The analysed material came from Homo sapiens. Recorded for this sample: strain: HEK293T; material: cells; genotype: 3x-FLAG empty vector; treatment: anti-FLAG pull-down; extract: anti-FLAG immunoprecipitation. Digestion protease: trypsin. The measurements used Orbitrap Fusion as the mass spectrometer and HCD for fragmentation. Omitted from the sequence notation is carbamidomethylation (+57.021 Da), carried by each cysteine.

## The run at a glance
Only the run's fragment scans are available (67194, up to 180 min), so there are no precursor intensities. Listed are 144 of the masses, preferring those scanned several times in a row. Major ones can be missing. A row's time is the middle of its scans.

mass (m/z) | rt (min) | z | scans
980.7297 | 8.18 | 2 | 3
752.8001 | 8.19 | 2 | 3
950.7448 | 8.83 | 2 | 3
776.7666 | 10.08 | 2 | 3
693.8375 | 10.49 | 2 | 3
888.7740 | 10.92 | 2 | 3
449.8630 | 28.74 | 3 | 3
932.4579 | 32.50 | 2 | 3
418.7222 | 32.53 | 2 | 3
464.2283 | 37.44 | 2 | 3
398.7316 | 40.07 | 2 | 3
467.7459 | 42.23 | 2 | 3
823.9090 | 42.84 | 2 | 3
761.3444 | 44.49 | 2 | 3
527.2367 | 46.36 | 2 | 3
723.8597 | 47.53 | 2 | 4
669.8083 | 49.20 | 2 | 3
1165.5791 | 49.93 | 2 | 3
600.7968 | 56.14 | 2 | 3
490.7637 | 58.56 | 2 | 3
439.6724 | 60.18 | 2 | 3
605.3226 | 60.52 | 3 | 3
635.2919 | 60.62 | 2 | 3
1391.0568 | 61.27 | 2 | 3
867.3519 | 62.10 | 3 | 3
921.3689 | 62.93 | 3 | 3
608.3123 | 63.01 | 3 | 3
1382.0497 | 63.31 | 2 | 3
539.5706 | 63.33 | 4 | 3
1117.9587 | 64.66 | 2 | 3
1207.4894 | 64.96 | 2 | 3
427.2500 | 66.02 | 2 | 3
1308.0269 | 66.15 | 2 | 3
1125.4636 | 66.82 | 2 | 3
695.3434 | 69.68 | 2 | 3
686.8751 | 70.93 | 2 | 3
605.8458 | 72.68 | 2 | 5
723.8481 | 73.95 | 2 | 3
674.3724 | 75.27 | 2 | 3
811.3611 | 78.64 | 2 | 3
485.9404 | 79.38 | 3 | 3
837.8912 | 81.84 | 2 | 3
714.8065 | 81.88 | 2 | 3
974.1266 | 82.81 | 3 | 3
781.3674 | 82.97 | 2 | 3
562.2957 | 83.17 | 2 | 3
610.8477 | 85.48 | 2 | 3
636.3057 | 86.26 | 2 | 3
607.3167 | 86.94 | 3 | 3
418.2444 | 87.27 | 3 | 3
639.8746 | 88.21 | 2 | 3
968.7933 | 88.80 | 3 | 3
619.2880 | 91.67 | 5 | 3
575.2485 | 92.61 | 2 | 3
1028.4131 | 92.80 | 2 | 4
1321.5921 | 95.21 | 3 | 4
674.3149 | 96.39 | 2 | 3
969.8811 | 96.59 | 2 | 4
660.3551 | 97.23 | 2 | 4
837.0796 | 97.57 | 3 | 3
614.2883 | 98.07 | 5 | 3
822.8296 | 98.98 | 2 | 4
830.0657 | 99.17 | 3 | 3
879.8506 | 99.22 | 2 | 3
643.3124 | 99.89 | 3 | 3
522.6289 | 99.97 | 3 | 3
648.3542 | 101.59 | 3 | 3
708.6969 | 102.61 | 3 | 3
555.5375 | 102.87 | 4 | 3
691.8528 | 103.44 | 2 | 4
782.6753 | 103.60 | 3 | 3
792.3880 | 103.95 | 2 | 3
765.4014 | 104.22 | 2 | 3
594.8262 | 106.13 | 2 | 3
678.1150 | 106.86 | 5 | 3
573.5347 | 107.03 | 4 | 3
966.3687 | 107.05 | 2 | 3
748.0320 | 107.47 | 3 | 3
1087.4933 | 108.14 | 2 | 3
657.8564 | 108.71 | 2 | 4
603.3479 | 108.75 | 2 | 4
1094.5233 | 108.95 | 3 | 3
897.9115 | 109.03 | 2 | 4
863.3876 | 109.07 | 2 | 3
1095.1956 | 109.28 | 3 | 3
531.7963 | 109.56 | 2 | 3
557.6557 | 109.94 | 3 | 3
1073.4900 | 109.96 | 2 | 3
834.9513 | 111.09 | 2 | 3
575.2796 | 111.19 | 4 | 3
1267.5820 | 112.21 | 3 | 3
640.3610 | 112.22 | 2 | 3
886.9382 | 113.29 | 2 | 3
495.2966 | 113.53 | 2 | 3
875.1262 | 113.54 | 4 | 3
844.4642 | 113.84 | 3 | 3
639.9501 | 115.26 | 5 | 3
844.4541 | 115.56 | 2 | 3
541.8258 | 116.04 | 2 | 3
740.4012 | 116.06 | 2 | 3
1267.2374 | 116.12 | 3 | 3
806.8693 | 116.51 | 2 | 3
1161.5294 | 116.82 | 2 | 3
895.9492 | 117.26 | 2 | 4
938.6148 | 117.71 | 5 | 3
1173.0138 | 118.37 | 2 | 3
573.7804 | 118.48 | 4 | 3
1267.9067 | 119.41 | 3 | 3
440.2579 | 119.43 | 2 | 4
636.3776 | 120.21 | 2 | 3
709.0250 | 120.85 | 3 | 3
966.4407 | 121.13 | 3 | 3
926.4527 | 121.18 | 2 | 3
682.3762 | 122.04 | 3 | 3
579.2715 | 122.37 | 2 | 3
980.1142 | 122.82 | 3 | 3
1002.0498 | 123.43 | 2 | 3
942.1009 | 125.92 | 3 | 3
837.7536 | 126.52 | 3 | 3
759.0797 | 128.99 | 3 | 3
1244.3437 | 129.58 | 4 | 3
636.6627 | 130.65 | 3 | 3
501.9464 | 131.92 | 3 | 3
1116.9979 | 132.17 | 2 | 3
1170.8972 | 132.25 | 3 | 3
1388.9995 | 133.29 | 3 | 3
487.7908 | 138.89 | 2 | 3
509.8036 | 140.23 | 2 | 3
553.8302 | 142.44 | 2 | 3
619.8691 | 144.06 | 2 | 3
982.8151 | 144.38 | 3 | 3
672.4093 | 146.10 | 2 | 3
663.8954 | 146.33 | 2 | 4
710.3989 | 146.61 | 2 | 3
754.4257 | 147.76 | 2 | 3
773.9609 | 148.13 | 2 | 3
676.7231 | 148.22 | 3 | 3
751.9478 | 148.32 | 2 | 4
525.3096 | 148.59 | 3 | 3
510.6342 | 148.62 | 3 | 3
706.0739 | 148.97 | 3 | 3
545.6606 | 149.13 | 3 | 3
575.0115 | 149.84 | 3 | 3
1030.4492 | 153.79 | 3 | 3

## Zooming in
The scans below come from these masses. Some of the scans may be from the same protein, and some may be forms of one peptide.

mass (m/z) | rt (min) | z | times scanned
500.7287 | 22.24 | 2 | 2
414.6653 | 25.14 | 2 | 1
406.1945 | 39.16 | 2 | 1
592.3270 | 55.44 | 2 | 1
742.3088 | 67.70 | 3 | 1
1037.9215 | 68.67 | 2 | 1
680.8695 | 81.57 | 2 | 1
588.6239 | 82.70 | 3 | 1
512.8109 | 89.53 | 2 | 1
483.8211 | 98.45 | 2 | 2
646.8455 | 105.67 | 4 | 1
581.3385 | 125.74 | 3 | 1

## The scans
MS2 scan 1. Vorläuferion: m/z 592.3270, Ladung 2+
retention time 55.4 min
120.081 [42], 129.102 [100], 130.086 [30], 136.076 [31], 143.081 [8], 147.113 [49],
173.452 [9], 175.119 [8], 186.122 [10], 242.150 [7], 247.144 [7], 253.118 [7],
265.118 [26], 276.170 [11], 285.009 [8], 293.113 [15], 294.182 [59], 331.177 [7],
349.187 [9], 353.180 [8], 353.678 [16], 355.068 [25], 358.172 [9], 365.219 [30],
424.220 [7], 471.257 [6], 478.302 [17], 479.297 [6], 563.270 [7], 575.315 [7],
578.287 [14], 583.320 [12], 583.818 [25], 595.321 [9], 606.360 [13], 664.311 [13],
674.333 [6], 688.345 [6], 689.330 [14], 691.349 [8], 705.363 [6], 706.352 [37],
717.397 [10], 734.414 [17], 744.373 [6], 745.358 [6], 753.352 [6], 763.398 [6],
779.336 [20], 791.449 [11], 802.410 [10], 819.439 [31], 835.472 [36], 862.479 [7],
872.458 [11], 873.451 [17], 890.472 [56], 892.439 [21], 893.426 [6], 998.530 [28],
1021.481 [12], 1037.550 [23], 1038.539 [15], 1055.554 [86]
Leading candidate: KQDLYNKFK
ID confidence: 80%
Alternative assignments: nothing close
Protein: Interferon lambda receptor 1 (IFNLR1, Q8IU57), if the peptide is right
Labelled peaks: y1 (147.113), y2 (294.182), y8 (1055.554), b7 (890.472), b8 (1037.550), y1-H2O (129.102), y1-NH3 (130.086), y2-H2O (276.170), b6-H2O (744.373), b6-NH3 (745.358), b7-H2O (872.458), b7-NH3 (873.451), a7 (862.479), prec-H2O(2+) (583.320), prec-NH3(2+) (583.818), immonium F (120.081), immonium Y (136.076)

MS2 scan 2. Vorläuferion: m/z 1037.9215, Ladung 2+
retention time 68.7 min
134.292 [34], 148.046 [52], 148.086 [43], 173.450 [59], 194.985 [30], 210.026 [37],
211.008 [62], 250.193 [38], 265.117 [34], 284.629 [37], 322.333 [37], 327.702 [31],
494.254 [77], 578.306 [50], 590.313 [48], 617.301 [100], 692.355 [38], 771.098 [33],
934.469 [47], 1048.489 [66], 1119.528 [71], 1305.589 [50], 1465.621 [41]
Leading candidate: EYMDACGEANNQNFQQR
ID confidence: 90%
Alternative assignments: nothing close
Protein: Zinc finger CCHC domain-containing protein 8 (ZCCHC8, Q6NZY4)
Labelled peaks: y4 (578.306), y8 (1048.489), y9 (1119.528), y11 (1305.589), y12 (1465.621), a2 (265.117)

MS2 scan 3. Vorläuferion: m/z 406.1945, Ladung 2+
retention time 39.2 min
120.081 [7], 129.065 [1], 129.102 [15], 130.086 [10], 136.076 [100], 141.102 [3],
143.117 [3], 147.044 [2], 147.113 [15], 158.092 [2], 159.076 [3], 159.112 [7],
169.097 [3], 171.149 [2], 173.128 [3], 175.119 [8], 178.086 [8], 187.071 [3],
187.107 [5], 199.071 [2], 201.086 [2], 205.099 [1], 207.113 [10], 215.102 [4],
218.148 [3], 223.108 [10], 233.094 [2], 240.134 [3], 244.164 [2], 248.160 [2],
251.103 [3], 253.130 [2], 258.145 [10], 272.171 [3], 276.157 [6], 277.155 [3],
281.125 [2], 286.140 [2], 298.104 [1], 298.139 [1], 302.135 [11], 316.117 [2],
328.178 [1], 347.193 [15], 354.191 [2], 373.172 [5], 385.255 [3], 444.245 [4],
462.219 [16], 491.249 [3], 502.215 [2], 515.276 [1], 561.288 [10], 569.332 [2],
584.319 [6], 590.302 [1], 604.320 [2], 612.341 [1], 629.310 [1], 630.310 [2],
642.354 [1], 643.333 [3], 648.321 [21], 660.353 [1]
Leading candidate: YSVDAEK
ID confidence: 99%
Alternative assignments: nothing close
Protein: Cohesin subunit SA-2 (STAG2, Q8N3U4)
Labelled peaks: y1 (147.113), y2 (276.157), y3 (347.193), y4 (462.219), y5 (561.288), y6 (648.321), b2 (251.103), y1-H2O (129.102), y1-NH3 (130.086), y2-H2O (258.145), y6-H2O (630.310), b2-H2O (233.094), a2 (223.108), int(DA-CO) (159.076), int(SV-CO) (159.112), int(SV-H2O) (169.097), int(DA) (187.071), int(SV) (187.107), int(AE) (201.086), int(VD) (215.102), int(VDA) (286.140), int(SVD) (302.135), int(SVDA) (373.172), immonium Y (136.076)

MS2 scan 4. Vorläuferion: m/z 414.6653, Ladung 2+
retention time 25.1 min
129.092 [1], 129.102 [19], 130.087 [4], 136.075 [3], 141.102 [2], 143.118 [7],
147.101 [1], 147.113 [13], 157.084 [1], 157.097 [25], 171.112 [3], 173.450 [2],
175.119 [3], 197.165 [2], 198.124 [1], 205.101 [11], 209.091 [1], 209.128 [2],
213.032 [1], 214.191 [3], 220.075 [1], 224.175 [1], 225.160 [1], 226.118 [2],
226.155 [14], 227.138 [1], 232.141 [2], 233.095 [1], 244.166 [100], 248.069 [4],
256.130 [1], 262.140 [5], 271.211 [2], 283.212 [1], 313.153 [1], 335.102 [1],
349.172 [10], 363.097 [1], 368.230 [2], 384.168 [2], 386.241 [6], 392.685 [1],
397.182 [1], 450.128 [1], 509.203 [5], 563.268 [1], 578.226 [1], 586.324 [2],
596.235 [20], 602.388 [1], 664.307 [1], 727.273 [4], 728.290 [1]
Leading candidate: TMSCSDK
ID confidence: 99%
Alternative assignments: nothing close
Protein: Double-stranded RNA-specific adenosine deaminase (ADAR, P55265) (or a close relative)
Labelled peaks: y1 (147.113), y2 (262.140), y3 (349.172), y4 (509.203), y5 (596.235), y6 (727.273), b2 (233.095), y1-H2O (129.102), y1-NH3 (130.087), y5-H2O (578.226), a2 (205.101), int(SCS) (335.102), int(CSD) (363.097), int(SCSD) (450.128)

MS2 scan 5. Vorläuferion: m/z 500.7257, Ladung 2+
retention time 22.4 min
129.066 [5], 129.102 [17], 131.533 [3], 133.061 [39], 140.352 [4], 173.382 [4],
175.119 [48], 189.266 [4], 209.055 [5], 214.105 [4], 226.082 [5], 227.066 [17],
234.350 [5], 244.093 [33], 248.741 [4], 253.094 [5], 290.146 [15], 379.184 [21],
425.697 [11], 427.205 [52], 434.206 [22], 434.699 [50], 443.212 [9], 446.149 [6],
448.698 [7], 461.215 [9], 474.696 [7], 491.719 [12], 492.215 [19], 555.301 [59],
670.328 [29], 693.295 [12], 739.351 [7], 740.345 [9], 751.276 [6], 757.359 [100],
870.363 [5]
Leading candidate: DQSDKHDR
ID confidence: 99%
Alternative assignments: nothing close
Protein: Pre-mRNA-splicing factor 38B (PRPF38B, Q5VTL8)
Labelled peaks: y1 (175.119), y2 (290.146), y3 (427.205), y4 (555.301), y5 (670.328), y6 (757.359), y6(2+) (379.184), y7(2+) (443.212), b2 (244.093), b4 (446.149), y6-H2O (739.351), y7-H2O(2+) (434.206), y7-NH3(2+) (434.699), b2-H2O (226.082), b2-NH3 (227.066), b6-H2O (693.295), prec-H2O(2+) (491.719), prec-NH3(2+) (492.215), int(HD) (253.094)

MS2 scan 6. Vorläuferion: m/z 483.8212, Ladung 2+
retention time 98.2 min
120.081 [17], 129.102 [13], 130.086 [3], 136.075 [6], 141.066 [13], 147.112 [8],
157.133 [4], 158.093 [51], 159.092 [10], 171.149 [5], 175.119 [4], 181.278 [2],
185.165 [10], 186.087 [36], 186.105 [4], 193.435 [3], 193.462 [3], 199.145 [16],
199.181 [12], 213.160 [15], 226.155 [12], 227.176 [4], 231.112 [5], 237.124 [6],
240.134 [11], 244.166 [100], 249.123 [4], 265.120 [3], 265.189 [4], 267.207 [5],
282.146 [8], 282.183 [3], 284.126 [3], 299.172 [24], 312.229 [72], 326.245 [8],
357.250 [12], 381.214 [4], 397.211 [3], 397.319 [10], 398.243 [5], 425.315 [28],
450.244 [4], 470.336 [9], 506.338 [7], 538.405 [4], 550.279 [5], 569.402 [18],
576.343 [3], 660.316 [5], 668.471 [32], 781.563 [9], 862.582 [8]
Leading candidate: NAIVVLIPK
ID confidence: 99%
Alternative assignments: nothing close
Protein: Exosome complex exonuclease RRP44 (DIS3, Q9Y2L1)
Labelled peaks: y1 (147.112), y2 (244.166), y3 (357.250), y4 (470.336), y5 (569.402), y6 (668.471), y7 (781.563), b2 (186.087), b3 (299.172), b4 (398.243), y1-H2O (129.102), y1-NH3 (130.086), y2-H2O (226.155), b3-NH3 (282.146), b4-NH3 (381.214), a2 (158.093), int(VV-CO) (171.149), int(IV-CO) (185.165), int(VV) (199.145), int(LI-CO) (199.181), int(IV) (213.160), int(LI) (227.176), int(IVV) (312.229), int(VLI) (326.245), int(IVVL) (425.315)

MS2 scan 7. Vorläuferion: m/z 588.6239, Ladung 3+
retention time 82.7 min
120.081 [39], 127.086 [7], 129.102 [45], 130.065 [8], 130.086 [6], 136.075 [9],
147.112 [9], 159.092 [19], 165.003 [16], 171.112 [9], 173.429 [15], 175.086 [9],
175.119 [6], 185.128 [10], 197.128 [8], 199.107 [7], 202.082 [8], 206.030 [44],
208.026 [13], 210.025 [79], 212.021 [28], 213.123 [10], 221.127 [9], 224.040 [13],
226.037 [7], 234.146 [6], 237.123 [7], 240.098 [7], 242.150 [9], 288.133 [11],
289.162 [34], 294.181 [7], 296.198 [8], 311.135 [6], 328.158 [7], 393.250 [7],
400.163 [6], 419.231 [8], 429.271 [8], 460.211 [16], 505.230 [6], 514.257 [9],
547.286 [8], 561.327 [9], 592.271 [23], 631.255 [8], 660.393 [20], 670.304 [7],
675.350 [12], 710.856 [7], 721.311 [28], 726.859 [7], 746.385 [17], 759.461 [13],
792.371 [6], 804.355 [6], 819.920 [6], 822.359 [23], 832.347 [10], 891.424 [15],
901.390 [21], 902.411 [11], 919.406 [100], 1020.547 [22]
Leading candidate: FSALQQAVPTESTDNR
ID confidence: 99%
Alternative assignments: nothing close
Protein: Eukaryotic translation initiation factor 4 gamma 1 (EIF4G1, Q04637)
Labelled peaks: y1 (175.119), y2 (289.162), y4 (505.230), y5 (592.271), y6 (721.311), y7 (822.359), y8 (919.406), y8(2+) (460.211), b4 (419.231), b5 (547.286), b6 (675.350), b7 (746.385), y7-H2O (804.355), y8-H2O (901.390), b3-H2O (288.133), int(PTESTD) (631.255), immonium F (120.081)

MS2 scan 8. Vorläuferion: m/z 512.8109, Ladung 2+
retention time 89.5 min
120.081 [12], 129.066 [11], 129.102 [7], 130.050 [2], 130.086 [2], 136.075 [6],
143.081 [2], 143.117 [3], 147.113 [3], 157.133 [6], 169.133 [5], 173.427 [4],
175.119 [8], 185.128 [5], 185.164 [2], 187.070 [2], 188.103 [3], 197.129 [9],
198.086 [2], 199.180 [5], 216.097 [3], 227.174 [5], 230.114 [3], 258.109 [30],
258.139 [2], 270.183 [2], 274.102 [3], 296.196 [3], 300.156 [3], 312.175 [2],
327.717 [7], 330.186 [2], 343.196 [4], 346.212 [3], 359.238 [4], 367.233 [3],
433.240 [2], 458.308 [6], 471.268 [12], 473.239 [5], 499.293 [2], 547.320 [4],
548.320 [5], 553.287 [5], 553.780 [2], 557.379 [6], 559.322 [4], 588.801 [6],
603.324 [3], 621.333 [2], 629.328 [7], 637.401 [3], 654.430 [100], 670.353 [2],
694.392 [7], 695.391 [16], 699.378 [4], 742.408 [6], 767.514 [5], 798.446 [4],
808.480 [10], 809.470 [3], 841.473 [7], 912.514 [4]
Leading candidate: AGEIPVVAIR
ID confidence: 99%
Alternative assignments: nothing close
Protein: Protein disulfide-isomerase A3 (PDIA3, P30101)
Labelled peaks: y1 (175.119), y3 (359.238), y4 (458.308), y5 (557.379), y6 (654.430), y6(2+) (327.717), y7 (767.514), b2 (129.066), b3 (258.109), y6-NH3 (637.401), a3 (230.114), int(AI-CO) (157.133), int(PV-CO) (169.133), int(AI) (185.128), int(GE) (187.070), int(PV) (197.129), int(VVA) (270.183), int(PVV) (296.196), int(GEI) (300.156), int(PVVA) (367.233)

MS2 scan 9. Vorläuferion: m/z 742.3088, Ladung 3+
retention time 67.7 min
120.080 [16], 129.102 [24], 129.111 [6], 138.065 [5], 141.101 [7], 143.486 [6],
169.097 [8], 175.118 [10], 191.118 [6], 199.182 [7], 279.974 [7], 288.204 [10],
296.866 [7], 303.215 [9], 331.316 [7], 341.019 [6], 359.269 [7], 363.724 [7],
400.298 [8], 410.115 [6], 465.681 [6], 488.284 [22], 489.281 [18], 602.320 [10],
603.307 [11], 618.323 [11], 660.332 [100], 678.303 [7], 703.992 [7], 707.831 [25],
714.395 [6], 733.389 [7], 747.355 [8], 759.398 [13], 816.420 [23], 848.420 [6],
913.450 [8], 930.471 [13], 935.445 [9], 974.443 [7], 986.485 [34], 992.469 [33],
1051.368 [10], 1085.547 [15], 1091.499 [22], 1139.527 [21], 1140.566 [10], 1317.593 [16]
Leading candidate: FKDDDGDEEDENGVGDAELR
ID confidence: 90%
Alternative assignments: nothing close
Protein: Zinc finger CCHC domain-containing protein 8 (ZCCHC8, Q6NZY4)
Labelled peaks: y1 (175.118), y2 (288.204), y4 (488.284), y5 (603.307), y6 (660.332), y7 (759.398), y8 (816.420), y9 (930.471), b9 (1051.368), y9-NH3 (913.450), immonium F (120.080)

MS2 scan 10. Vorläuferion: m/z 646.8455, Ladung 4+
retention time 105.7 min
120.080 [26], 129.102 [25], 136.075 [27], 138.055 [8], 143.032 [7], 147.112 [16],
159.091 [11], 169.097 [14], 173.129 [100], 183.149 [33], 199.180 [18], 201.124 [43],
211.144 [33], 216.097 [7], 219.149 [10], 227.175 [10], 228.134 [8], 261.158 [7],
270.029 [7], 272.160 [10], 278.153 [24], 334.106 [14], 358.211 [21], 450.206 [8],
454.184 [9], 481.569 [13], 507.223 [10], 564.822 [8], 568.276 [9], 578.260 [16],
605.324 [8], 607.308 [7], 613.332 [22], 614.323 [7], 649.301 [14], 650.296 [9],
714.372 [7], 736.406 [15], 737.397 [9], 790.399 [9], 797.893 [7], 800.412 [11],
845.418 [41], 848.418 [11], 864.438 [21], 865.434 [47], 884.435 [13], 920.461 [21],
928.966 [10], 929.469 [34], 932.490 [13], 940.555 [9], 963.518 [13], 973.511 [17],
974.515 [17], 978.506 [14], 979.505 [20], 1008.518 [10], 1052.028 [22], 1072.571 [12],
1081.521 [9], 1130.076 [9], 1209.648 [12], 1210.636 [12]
Leading candidate: SIAPLFVQENYIHVKPVAAGGDMK
ID confidence: 99%
Alternative assignments: nothing close
Protein: Replication factor C subunit 1 (RFC1, P35251)
Labelled peaks: y1 (147.112), y2 (278.153), y4 (450.206), y5 (507.223), y6 (578.260), y7 (649.301), y9 (845.418), y10 (973.511), y11 (1072.571), y12 (1209.648), y12(2+) (605.324), y15(2+) (800.412), y17(2+) (928.966), y18(2+) (978.506), y19(2+) (1052.028), b2 (201.124), b3 (272.160), y1-H2O (129.102), y17-NH3(2+) (920.461), b23-H2O(2+) (1210.636), a2 (173.129), int(AP) (169.097), int(PL-CO) (183.149), int(PL) (211.144), int(VQ) (228.134), int(LF) (261.158), int(PLF) (358.211), immonium F (120.080), immonium Y (136.075), y10 isotope (974.515)

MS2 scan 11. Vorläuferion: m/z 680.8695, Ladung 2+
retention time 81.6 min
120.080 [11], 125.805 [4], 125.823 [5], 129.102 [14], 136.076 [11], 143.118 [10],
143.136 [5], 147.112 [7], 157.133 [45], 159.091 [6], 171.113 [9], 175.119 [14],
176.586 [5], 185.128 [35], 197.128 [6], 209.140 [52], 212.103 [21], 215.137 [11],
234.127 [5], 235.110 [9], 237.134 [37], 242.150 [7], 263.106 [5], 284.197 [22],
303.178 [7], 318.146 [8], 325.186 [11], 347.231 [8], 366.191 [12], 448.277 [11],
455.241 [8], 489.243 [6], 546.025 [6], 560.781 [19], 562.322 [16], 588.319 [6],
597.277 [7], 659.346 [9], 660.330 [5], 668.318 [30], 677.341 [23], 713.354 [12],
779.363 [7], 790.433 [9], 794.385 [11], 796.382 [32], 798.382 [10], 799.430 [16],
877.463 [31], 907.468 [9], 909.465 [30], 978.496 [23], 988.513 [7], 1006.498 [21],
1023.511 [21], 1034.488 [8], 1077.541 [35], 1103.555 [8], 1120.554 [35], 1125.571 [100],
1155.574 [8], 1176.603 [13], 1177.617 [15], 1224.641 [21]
Leading candidate: AIVAESLN[Deamidated]NTSIK
ID confidence: 95%
Alternative assignments: nothing close
Protein: Replication factor C subunit 1 (RFC1, P35251)
Labelled peaks: y1 (147.112), y3 (347.231), y4 (448.277), y5 (562.322), y6 (677.341), y7 (790.433), y8 (877.463), y9 (1006.498), y10 (1077.541), y11 (1176.603), b2 (185.128), b3 (284.197), b8 (799.430), y1-H2O (129.102), y6-H2O (659.346), y6-NH3 (660.330), y9-H2O (988.513), a2 (157.133)

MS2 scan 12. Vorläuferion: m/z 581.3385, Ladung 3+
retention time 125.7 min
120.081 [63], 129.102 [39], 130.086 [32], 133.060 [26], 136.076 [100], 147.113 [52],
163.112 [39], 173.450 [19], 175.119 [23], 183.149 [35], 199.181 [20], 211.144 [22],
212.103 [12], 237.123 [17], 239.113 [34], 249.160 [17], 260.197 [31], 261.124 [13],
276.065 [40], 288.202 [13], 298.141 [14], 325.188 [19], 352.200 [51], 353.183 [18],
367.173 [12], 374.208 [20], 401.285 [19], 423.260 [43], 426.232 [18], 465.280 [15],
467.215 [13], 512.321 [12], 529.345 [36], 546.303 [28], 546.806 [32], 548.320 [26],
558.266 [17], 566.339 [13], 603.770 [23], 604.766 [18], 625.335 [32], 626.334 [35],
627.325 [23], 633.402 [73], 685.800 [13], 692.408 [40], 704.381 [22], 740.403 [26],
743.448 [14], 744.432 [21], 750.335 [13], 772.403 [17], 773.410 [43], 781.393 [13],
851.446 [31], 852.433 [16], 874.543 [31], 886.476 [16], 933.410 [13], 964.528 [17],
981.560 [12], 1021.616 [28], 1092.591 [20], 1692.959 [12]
Leading candidate: QGALLTHFLQPIYLK
ID confidence: 99%
Alternative assignments: nothing close
Protein: Double-stranded RNA-specific adenosine deaminase (ADAR, P55265)
Labelled peaks: y1 (147.113), y2 (260.197), y3 (423.260), y5 (633.402), y7 (874.543), y8 (1021.616), y12(2+) (743.448), b9 (981.560), y1-H2O (129.102), y1-NH3 (130.086), y6-NH3 (744.432), b3-H2O (239.113), b4-H2O (352.200), b4-NH3 (353.183), b5-H2O (465.280), b6-H2O (566.339), b7-NH3 (704.381), b8-NH3 (851.446), b8-NH3(2+) (426.232), b9-NH3 (964.528), b10-NH3 (1092.591), b10-H2O(2+) (546.303), b10-NH3(2+) (546.806), int(PI-CO) (183.149), int(PI) (211.144), int(PIY) (374.208), immonium F (120.081), immonium Y (136.076)

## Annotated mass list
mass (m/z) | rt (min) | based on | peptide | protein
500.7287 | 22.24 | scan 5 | DQSDKHDR | PRPF38B
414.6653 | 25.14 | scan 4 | TMSCSDK | ADAR (or a close relative)
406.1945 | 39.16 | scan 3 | YSVDAEK | STAG2
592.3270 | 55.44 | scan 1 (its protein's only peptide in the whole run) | KQDLYNKFK (uncertain) | IFNLR1, if the peptide is right (rests on one peptide)
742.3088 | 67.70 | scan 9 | FKDDDGDEEDENGVGDAELR | ZCCHC8
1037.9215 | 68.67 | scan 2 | EYMDACGEANNQNFQQR | ZCCHC8
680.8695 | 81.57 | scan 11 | AIVAESLN[Deamidated]NTSIK | RFC1
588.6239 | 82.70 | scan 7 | FSALQQAVPTESTDNR | EIF4G1
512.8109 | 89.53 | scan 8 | AGEIPVVAIR | PDIA3
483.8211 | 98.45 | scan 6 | NAIVVLIPK | DIS3
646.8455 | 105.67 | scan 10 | SIAPLFVQENYIHVKPVAAGGDMK | RFC1
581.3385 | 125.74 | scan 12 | QGALLTHFLQPIYLK | ADAR

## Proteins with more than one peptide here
- Scans 2 and 9: 2 peptides of Zinc finger CCHC domain-containing protein 8 (ZCCHC8, Q6NZY4). These scans cover residues 31-50 and 257-273 of its 707 residues.
- Scans 4 and 12: 2 peptides of Double-stranded RNA-specific adenosine deaminase (ADAR, P55265). These scans cover residues 1033-1039 and 1049-1063 of its 1226 residues. 1 of the peptides could also come from a close relative.
- Scans 10 and 11: 2 peptides of Replication factor C subunit 1 (RFC1, P35251). These scans cover residues 688-700 and 879-902 of its 1148 residues.